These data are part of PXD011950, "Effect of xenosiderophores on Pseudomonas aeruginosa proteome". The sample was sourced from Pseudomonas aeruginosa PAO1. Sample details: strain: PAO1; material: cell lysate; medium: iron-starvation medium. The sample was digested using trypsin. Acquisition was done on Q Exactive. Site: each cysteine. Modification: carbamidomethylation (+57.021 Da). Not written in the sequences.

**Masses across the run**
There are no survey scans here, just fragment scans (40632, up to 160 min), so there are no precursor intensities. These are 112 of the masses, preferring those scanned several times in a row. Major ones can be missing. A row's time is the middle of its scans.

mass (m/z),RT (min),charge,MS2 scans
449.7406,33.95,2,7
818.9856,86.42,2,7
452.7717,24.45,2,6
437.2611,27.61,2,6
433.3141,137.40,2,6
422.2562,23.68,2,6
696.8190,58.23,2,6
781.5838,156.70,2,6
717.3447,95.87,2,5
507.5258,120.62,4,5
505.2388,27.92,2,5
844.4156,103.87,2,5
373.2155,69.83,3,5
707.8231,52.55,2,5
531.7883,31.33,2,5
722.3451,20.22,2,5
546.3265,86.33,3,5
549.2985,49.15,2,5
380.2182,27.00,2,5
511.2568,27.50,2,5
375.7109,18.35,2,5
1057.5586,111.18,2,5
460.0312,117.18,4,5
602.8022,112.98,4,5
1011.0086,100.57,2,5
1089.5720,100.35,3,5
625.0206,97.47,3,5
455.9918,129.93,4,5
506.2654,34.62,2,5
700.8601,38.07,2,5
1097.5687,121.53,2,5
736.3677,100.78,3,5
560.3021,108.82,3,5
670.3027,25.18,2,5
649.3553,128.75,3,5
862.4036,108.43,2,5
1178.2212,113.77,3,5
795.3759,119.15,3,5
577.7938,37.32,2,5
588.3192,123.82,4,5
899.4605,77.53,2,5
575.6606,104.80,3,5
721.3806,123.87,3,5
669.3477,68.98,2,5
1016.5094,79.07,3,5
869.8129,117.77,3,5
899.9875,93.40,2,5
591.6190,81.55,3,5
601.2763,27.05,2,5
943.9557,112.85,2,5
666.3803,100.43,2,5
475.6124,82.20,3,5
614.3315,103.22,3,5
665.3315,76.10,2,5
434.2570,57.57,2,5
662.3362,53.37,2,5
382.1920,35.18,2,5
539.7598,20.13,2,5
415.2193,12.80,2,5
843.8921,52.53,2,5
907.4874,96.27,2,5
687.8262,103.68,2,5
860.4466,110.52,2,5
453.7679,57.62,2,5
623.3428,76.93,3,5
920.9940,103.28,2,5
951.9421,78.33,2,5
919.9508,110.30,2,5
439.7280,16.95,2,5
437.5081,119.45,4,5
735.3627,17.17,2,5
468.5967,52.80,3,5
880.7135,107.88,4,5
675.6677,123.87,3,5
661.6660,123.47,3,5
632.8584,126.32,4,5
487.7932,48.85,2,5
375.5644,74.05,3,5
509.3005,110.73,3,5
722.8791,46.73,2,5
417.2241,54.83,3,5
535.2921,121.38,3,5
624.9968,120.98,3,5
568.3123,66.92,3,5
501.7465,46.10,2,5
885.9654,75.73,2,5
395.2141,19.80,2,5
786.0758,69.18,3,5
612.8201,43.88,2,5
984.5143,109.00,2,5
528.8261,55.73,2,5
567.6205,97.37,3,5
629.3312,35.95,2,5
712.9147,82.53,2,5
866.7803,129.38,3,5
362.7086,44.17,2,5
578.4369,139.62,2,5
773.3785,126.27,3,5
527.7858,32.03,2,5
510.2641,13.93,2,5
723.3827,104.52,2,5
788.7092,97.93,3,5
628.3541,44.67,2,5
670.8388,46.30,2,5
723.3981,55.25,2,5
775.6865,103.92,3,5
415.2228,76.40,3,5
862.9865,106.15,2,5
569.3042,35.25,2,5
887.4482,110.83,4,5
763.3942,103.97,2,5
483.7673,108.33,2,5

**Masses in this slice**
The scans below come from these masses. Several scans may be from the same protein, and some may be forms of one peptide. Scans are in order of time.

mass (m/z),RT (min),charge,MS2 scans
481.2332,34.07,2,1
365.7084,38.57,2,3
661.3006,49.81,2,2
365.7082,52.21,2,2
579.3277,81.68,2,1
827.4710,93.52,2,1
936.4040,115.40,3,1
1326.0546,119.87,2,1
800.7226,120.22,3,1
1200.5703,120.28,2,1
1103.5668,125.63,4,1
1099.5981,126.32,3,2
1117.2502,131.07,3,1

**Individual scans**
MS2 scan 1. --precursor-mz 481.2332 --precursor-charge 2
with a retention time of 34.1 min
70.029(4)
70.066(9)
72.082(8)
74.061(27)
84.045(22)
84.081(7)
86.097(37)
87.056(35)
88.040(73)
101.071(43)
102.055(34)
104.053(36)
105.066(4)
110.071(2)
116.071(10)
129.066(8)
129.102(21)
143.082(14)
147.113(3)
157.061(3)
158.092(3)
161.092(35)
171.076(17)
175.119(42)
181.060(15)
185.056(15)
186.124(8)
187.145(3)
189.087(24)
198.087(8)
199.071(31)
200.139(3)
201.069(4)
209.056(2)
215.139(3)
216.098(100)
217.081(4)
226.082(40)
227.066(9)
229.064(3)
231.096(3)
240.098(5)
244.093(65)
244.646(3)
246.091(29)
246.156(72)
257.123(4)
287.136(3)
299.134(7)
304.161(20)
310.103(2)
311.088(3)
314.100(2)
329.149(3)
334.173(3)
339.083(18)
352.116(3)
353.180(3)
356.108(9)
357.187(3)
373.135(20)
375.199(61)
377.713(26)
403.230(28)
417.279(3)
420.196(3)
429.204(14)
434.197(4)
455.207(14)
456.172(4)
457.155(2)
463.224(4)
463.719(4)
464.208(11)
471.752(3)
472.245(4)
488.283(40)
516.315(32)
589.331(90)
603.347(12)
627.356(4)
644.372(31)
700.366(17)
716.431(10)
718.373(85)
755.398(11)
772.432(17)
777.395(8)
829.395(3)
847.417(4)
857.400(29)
Peptide candidates:
* NEETLEAR | almost certain, 99%
Source protein: Uracil phosphoribosyltransferase (upp, Q9HVE6)
Assignments: 216.098: a2, 589.331: y5, 718.373: y6, 246.156: y2, 244.093: b2, 375.199: y3, 175.119: y1, 488.283: y4, 226.082: b2-H2O, 86.097: imm L/I, 87.056: a1, 102.055: imm E, 74.061: imm T, 84.045: imm E-H2O, 373.135: b3, 700.366: y6-H2O, 227.066: b2-NH3, 356.108: b3-NH3, 847.417: y7, 456.172: b4-H2O, 215.139: internal TL, 231.096: internal ET, 357.187: y3-H2O, 244.646: y4^2, 187.145: internal TL-CO, 158.092: y1-NH3, 457.155: b4-NH3

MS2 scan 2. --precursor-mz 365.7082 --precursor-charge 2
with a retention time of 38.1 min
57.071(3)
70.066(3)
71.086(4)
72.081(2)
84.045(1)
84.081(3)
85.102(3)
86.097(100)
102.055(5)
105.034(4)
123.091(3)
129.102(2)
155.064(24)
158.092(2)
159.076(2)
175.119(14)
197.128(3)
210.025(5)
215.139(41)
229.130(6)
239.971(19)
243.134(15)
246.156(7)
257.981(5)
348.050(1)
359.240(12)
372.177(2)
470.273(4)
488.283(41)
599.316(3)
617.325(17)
Peptide candidates:
* LEAQAAK | less likely, 20%
* ELAQAAK | less likely, 15%
* anything else | more likely than not, 65%
The peaks leave doubt about the order of one residue pair.
Assignments for the leading candidate: 86.097: imm L/I, 215.139: a2, 488.283: y5, 617.325: y6, 243.134: b2, 102.055: imm E, 599.316: y6-H2O, 84.081: imm K-NH3, 129.102: y1-H2O, 84.045: imm E-H2O

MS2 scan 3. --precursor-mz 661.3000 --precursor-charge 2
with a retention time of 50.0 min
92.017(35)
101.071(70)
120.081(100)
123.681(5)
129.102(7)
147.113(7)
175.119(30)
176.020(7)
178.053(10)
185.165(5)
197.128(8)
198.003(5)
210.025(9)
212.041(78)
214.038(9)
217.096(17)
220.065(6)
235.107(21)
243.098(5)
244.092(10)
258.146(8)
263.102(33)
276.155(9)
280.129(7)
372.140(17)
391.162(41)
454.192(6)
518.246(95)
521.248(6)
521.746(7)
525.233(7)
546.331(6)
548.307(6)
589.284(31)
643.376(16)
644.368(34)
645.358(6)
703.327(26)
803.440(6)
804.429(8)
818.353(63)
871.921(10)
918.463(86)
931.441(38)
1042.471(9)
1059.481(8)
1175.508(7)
Peptide candidates: unknown

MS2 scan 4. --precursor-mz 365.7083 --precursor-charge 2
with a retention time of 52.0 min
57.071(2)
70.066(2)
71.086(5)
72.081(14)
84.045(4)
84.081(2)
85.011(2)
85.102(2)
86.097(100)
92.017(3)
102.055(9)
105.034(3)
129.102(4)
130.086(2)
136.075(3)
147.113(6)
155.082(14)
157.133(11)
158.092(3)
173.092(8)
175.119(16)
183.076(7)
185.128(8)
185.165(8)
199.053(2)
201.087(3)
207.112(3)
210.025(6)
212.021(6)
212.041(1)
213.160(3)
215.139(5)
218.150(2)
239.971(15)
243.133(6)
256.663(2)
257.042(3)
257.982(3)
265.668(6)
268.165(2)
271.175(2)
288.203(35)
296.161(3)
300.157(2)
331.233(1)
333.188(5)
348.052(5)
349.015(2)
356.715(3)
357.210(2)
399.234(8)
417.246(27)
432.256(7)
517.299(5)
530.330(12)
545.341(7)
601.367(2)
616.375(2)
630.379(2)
Peptide candidates:
* ELAQAAK | almost certain, 98%
Source protein: DUF3363 domain-containing protein (IPC1295_18130, A0A7M2ZUP3)
Assignments: 86.097: imm L/I, 417.246: y4, 102.055: a1, 399.234: y4-H2O, 147.113: y1, 243.133: b2, 215.139: a2, 84.045: imm E-H2O, 129.102: y1-H2O, 296.161: b3-H2O, 218.150: y2, 601.367: y6, 271.175: y3-H2O, 84.081: imm K-NH3, 130.086: y1-NH3

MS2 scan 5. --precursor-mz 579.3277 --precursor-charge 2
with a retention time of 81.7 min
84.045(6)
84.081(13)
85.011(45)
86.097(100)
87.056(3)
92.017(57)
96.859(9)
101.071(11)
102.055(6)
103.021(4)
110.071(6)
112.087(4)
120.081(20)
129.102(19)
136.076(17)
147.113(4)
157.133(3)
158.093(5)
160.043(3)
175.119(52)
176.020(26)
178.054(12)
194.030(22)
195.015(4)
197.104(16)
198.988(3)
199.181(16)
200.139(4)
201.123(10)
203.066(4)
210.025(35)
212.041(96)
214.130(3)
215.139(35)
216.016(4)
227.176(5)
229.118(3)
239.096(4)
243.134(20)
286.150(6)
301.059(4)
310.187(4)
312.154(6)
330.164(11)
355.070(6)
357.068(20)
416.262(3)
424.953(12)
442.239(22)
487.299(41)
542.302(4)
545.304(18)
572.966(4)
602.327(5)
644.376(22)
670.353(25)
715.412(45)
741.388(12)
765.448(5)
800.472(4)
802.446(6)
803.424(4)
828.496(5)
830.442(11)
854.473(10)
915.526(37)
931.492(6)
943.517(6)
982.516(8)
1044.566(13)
Peptide candidates:
* IESLAVEQLR | almost certain, 99%
Source protein: Cell division protein FtsL (ftsL, Q9HVZ6)
Assignments: 86.097: imm L/I, 175.119: y1, 715.412: y6, 915.526: y8, 215.139: a2, 644.376: y5, 243.134: b2, 545.304: y4, 1044.566: y9, 330.164: b3, 101.071: imm Q, 312.154: b3-H2O, 84.045: imm E-H2O, 102.055: imm E, 158.093: y1-NH3, 828.496: y7, 112.087: imm R-NH3, 416.262: y3
Probable second peptide in the scan: GRLDLDALQR [z=2] - 214.130: b2, 442.239: b4, 487.299: y4, 602.327: y5, 670.353: b6, 741.388: b7, 830.442: y7, 854.473: b8, 943.517: y8

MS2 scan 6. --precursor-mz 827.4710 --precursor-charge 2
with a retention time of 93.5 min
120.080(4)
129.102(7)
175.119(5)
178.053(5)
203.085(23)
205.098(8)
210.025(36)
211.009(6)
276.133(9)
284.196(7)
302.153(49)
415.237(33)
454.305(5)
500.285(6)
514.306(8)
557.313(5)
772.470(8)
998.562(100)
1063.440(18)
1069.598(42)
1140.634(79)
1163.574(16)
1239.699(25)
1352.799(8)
Peptide candidates:
* AMVLVAAPEGIEAVRK | highly likely, 90%
Source protein: Uracil phosphoribosyltransferase (upp, Q9HVE6)
Assignments: 998.562: y9, 1140.634: y11, 302.153: b3, 1069.598: y10, 415.237: b4, 1239.699: y12, 203.085: b2, 772.470: y7, 1352.799: y13, 514.306: b5, 129.102: y1-H2O, 284.196: internal LVA

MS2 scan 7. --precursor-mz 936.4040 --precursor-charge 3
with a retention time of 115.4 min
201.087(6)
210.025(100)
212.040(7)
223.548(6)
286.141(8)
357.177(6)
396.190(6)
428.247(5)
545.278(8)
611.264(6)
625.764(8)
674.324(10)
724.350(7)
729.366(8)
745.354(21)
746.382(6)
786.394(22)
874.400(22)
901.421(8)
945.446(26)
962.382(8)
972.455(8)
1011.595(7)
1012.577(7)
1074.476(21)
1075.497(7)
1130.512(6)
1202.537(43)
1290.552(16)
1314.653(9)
Peptide candidates: unidentified

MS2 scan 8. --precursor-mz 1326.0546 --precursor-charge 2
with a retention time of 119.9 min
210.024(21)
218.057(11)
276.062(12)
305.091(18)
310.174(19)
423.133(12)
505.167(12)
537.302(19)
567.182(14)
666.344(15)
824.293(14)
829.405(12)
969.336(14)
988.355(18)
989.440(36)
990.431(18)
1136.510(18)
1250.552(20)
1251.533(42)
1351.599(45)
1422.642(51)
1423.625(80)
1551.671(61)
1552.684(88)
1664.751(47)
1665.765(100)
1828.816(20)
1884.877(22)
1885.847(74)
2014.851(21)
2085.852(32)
Peptide candidates:
* FDCGSAEGYIEATNFCYENLYK | almost certain, 99%
Source protein: UTP--glucose-1-phosphate uridylyltransferase (galU, Q9I291)
Assignments: 1552.684: y12 isotope, 1551.671: y12, 1422.642: y11, 1664.751: y13, 1351.599: y10, 989.440: y7, 1884.877: y15, 1250.552: y9, 537.302: y4, 310.174: y2, 305.091: internal CGS, 1136.510: y8, 666.344: y5, 969.336: b9-H2O, 567.182: b5, 824.293: b8, 829.405: y6, 423.133: b3, 218.057: internal CG

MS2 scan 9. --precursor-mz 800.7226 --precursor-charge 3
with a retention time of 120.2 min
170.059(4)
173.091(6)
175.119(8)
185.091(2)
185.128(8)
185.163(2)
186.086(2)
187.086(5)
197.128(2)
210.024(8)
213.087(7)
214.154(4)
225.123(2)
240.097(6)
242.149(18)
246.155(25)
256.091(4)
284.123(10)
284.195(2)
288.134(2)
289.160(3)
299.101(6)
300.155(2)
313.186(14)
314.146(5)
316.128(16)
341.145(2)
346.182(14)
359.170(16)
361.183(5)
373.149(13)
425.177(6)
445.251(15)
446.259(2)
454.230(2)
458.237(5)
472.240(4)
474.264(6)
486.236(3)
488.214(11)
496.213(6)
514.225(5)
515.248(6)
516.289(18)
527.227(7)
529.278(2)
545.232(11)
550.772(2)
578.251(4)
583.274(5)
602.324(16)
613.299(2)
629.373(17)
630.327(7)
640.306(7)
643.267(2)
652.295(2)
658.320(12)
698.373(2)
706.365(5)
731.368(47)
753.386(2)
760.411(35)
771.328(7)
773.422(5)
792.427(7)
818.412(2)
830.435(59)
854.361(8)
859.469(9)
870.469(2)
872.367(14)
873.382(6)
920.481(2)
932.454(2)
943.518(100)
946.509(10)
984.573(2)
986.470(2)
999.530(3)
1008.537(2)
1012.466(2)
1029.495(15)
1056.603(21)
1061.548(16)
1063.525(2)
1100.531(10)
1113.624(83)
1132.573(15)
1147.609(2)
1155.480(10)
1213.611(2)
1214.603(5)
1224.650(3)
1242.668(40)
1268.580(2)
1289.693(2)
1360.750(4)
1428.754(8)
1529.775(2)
Peptide candidates:
* EQGQAEGATPDALADSVMLAVGNR | almost certain, 99%
Source protein: DUF2066 domain-containing protein (PA0946, Q9I512)
Assignments: 760.411: y7, 516.289: y5, 629.373: y6, 1061.548: y10, 1132.573: y11, 445.251: y4, 346.182: y3, 872.367: b9, 946.509: y9, 1155.480: b12, 284.123: internal PDA, 859.469: y8, 854.361: b9-H2O, 175.119: y1, 771.328: b8, 496.213: b5-H2O, 240.097: b2-H2O, 425.177: b4-H2O, 514.225: b5, 314.146: internal QGQ, 583.274: internal PDALAD, 289.160: y2, 300.155: internal DAL, 643.267: b6, 1063.525: y22-NH3^2, 284.195: internal LAV, 1268.580: b13
Probable second peptide in the scan: LQAIVDSAEKDGVHFDQMIAPDNKDGQQK [z=4] - 242.149: b2, 313.186: b3, 1029.495: y9, 1100.531: y10, 1213.611: y11

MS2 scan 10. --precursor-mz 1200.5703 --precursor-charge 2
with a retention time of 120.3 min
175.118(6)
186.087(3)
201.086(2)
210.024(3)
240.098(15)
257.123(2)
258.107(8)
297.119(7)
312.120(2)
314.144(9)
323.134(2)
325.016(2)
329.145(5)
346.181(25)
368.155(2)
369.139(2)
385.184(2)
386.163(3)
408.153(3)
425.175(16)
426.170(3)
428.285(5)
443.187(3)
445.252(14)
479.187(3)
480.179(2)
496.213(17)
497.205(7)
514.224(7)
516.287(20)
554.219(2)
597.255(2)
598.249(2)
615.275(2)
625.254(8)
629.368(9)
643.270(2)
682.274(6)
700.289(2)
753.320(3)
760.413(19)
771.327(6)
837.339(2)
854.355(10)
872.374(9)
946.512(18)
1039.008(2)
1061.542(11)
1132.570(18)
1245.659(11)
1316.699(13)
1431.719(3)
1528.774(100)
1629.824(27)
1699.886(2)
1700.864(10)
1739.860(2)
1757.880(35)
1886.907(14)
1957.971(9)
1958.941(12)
Same neutral mass as scan 9, at another charge and at about the same time. The peaks in common include that scan's y3, y4, y5, y6, y7, y9, y10 and y11.
Peptide candidates:
* EQGQAEGATPDALADSVMLAVGNR | highly likely, 90%
Source protein: DUF2066 domain-containing protein (PA0946, Q9I512)
Assignments: 1528.774: y15, 1757.880: y18, 1629.824: y16, 346.181: y3, 516.287: y5, 760.413: y7, 946.512: y9, 1132.570: y11, 496.213: b5-H2O, 425.175: b4-H2O, 240.098: b2-H2O, 1886.907: y19, 445.252: y4, 1316.699: y13, 1245.659: y12, 1061.542: y10, 854.355: b9-H2O, 1700.864: y17, 1957.971: y20, 872.374: b9, 314.144: internal QGQ, 629.368: y6, 625.254: b6-H2O, 258.107: b2, 514.224: b5, 297.119: b3-H2O, 497.205: b5-NH3, 682.274: b7-H2O, 175.118: y1, 771.327: b8, 329.145: internal QAE, 186.087: internal QG, 443.187: b4, 386.163: internal GQAE, 1431.719: y14, 753.320: b8-H2O, 1739.860: y18-H2O, 643.270: b6, 615.275: a6, 201.086: internal AE, 385.184: internal QGQA, 700.289: b7, 257.123: internal GQA

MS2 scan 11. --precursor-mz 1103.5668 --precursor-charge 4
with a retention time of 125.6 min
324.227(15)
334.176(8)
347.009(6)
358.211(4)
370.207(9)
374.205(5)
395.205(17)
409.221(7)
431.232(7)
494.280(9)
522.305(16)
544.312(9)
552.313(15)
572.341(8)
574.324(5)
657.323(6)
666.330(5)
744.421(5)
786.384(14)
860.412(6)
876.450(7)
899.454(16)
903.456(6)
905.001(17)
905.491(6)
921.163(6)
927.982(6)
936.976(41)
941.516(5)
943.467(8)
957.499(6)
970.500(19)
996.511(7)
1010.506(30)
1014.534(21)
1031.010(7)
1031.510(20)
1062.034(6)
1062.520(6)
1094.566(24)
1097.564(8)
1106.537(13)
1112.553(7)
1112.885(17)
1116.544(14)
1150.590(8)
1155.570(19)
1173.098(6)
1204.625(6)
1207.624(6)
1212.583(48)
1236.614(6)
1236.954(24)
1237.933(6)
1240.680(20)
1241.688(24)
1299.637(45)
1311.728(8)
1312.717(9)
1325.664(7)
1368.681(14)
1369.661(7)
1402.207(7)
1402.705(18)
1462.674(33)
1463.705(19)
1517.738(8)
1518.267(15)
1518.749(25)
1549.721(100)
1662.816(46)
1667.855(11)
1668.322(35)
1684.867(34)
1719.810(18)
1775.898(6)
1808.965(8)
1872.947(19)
Peptide candidates: none found

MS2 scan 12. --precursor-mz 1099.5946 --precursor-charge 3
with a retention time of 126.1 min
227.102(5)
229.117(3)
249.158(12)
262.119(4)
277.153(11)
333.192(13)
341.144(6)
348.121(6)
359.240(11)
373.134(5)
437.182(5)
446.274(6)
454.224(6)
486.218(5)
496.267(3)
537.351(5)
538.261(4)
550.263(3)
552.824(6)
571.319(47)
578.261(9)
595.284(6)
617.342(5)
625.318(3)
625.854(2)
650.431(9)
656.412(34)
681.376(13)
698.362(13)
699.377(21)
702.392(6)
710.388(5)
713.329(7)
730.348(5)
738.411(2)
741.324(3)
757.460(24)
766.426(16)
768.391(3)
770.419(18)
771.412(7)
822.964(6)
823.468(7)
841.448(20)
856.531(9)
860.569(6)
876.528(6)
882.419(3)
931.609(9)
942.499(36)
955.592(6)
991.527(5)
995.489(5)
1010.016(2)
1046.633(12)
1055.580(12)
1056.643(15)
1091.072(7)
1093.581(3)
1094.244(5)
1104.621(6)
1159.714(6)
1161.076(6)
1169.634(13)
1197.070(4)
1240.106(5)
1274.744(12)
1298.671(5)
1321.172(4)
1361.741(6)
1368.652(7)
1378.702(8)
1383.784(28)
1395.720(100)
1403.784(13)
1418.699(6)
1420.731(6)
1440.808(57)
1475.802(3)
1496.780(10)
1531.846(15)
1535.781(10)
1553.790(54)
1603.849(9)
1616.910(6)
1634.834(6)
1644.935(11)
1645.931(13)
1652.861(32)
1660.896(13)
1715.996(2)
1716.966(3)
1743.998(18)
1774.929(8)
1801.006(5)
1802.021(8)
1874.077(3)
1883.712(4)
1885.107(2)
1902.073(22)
Peptide candidates:
* GLPLRLPLADLDEQIVGTPENLTAAQPDALR | highly likely, 90%
Source protein: DUF2066 domain-containing protein (PA0946, Q9I512)
Assignments: 1395.720: y13, 1553.790: y15, 571.319: y5, 942.499: y9, 1652.861: y16, 1902.073: b18, 699.377: y6, 841.448: y8, 770.419: y7, 1743.998: b16, 766.426: b14^2, 1531.846: b14, 1169.634: y11, 698.362: y13^2, 1645.931: b15 isotope, 681.376: y6-H2O, 1403.784: b13, 1046.633: b10, 1274.744: b12, 1055.580: y10, 277.153: y5-H2O^2, 359.240: y3, 1644.935: b15, 1496.780: y14, 1535.781: y15-H2O, 931.609: b9, 650.431: b6, 1802.021: b17 isotope, 1378.702: y13-NH3, 823.468: b15^2 isotope, 1159.714: b11, 822.964: b15^2, 702.392: b13^2, 1634.834: y16-H2O, 860.569: b8, 341.144: internal PEN, 537.351: b5, 1298.671: y12, 486.218: internal LDEQ, 1801.006: b17, 373.134: internal DEQ, 227.102: internal PE, 1093.581: p-H2O^3, 229.117: internal DL, 625.318: internal PLADLD, 1874.077: a18, 768.391: y15-H2O^2, 1715.996: a16
Probable second peptide in the scan: YLFNGYGPTETVVTPLLWK [z=2] - 333.192: y2, 446.274: y3, 595.284: b5, 656.412: y5, 757.460: y6, 856.531: y7, 955.592: y8, 1056.643: y9, 1383.784: y12, 1440.808: y13, 1660.896: y15, 1774.929: y16

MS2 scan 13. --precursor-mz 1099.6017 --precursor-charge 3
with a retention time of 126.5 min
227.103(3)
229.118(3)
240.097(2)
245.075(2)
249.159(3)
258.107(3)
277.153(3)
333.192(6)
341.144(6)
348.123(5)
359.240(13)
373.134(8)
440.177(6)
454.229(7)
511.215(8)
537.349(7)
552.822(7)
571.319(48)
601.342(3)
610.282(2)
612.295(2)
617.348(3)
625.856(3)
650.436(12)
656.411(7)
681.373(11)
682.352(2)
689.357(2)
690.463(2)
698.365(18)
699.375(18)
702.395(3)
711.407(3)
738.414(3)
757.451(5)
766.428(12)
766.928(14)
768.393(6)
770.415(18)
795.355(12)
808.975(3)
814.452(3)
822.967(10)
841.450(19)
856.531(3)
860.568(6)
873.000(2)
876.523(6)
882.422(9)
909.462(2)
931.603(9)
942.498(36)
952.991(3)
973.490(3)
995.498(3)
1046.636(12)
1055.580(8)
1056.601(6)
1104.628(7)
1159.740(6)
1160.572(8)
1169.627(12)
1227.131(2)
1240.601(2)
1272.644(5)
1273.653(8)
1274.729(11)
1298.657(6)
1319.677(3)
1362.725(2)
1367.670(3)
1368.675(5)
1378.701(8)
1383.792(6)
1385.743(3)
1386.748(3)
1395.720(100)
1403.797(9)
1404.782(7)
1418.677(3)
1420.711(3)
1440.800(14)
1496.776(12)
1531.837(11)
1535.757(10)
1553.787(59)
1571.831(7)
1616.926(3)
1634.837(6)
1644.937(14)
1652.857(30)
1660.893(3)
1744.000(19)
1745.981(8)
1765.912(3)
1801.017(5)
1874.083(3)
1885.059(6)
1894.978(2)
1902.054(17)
Same precursor as scan 12 and at about the same time. Shared peaks include scan 12's y10, y11, y12, y13, y13^2, y14, y15 and y16.
Peptide candidates:
* GLPLRLPLADLDEQIVGTPENLTAAQPDALR | almost certain, 99%
Source protein: DUF2066 domain-containing protein (PA0946, Q9I512)
Assignments: 1395.720: y13, 1553.787: y15, 571.319: y5, 942.498: y9, 1652.857: y16, 841.450: y8, 1744.000: b16, 699.375: y6, 698.365: y13^2, 770.415: y7, 1902.054: b18, 1644.937: b15, 766.928: b14^2 isotope, 359.240: y3, 1169.627: y11, 650.436: b6, 1496.776: y14, 1046.636: b10, 766.428: b14^2, 681.373: y6-H2O, 1531.837: b14, 1274.729: b12, 1535.757: y15-H2O, 822.967: b15^2, 931.603: b9, 1403.797: b13, 1055.580: y10, 1378.701: y13-NH3, 373.134: internal DEQ, 537.349: b5, 454.229: internal PENL, 1634.837: y16-H2O, 341.144: internal PEN, 768.393: y15-H2O^2, 1885.059: b18-NH3, 1298.657: y12, 860.568: b8, 1801.017: b17, 229.118: internal DL, 814.452: b15-NH3^2, 1616.926: a15, 1386.748: b13-NH3, 258.107: internal EQ, 1765.912: y17, 702.395: b13^2, 277.153: y5-H2O^2, 227.103: internal PE, 240.097: internal EQ-H2O, 689.357: y13-H2O^2, 682.352: y6-NH3, 245.075: internal DE, 690.463: internal PLRLPL
Probable second peptide in the scan: YLFNGYGPTETVVTPLLWK [z=2] - 333.192: y2, 656.411: y5, 856.531: y7, 1383.792: y12, 1440.800: y13, 1660.893: y15

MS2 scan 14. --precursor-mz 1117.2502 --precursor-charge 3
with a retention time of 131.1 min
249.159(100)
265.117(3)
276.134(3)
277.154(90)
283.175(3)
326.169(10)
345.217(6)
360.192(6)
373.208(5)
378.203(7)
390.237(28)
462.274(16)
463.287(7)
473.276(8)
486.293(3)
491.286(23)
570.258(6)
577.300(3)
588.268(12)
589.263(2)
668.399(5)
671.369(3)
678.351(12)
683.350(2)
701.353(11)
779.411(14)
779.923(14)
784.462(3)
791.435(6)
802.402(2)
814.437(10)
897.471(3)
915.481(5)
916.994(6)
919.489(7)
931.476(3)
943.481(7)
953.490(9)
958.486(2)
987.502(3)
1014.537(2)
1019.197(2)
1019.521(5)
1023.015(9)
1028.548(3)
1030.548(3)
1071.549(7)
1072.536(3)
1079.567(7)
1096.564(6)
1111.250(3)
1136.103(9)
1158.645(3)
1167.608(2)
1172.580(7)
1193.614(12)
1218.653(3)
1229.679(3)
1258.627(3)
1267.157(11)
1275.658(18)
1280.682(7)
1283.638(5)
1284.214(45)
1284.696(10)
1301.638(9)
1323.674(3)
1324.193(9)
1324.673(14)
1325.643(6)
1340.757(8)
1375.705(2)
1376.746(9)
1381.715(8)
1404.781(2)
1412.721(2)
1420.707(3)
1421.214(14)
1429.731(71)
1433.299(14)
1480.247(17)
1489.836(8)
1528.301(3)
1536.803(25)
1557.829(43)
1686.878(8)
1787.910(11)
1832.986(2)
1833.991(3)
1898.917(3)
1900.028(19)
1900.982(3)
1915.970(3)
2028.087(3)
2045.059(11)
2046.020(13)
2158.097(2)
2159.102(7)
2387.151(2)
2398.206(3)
Peptide candidates:
* YILTPDIFDLIEQTEPGKGGEIQITDALMK via the M+1 peak | almost certain, 99%
Source protein: UTP--glucose-1-phosphate uridylyltransferase (galU, Q9I291)
Assignments: 249.159: a2, 277.154: b2, 1429.731: y26^2, 1557.829: y15, 390.237: b3, 1536.803: y28^2, 491.286: b4, 1275.658: y12, 1480.247: y27^2, 462.274: y4, 1421.214: y26-NH3^2, 779.411: y15^2, 588.268: internal PDIFD, 1193.614: y22^2, 678.351: y6, 1787.910: y17, 1267.157: y23^2, 2045.059: y19, 701.353: internal PDIFDL, 326.169: internal PDI, 1023.015: y19^2, 1136.103: y21^2, 1686.878: y16, 473.276: b4-H2O, 919.489: y8, 1079.567: y20^2, 2159.102: y20 isotope, 791.435: y7, 577.300: y5, 283.175: internal PGK, 1420.707: y26-H2O^2, 1528.301: y28-NH3^2, 1323.674: y24^2, 1028.548: b18-H2O^2, 1898.917: y18-NH3, 1915.970: y18, 1218.653: y11, 1111.250: p-NH3^3, 1258.627: y12-NH3, 958.486: y18^2, 2158.097: y20

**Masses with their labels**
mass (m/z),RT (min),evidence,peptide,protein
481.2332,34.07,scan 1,NEETLEAR,upp
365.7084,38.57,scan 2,LEAQAAK (only a guess),-
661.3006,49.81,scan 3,no label,-
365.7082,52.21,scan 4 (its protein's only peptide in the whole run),ELAQAAK,DUF3363 domain-containing protein (A0A7M2ZUP3) (rests on one peptide)
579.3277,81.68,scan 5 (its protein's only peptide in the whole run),IESLAVEQLR,ftsL (rests on one peptide)
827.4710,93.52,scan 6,AMVLVAAPEGIEAVRK,upp
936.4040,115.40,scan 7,no label,-
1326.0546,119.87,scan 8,FDCGSAEGYIEATNFCYENLYK,galU
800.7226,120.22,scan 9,EQGQAEGATPDALADSVMLAVGNR,DUF2066 domain-containing protein (Q9I512)
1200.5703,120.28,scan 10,EQGQAEGATPDALADSVMLAVGNR,DUF2066 domain-containing protein (Q9I512)
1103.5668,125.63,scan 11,no label,-
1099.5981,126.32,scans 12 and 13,GLPLRLPLADLDEQIVGTPENLTAAQPDALR,DUF2066 domain-containing protein (Q9I512)
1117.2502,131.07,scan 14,YILTPDIFDLIEQTEPGKGGEIQITDALMK via the M+1 peak,galU

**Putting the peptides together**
- Scans 1 and 6: 2 peptides of Uracil phosphoribosyltransferase (upp, Q9HVE6). These scans cover residues 104-111 and 156-171 of its 212 residues.
- Scans 8 and 14: 2 peptides of UTP--glucose-1-phosphate uridylyltransferase (galU, Q9I291). These scans cover residues 207-236 and 253-274 of its 279 residues.
- Scans 9, 10, 12 and 13: 2 peptides of DUF2066 domain-containing protein (PA0946, Q9I512). These scans cover residues 153-183 and 219-242 of its 345 residues.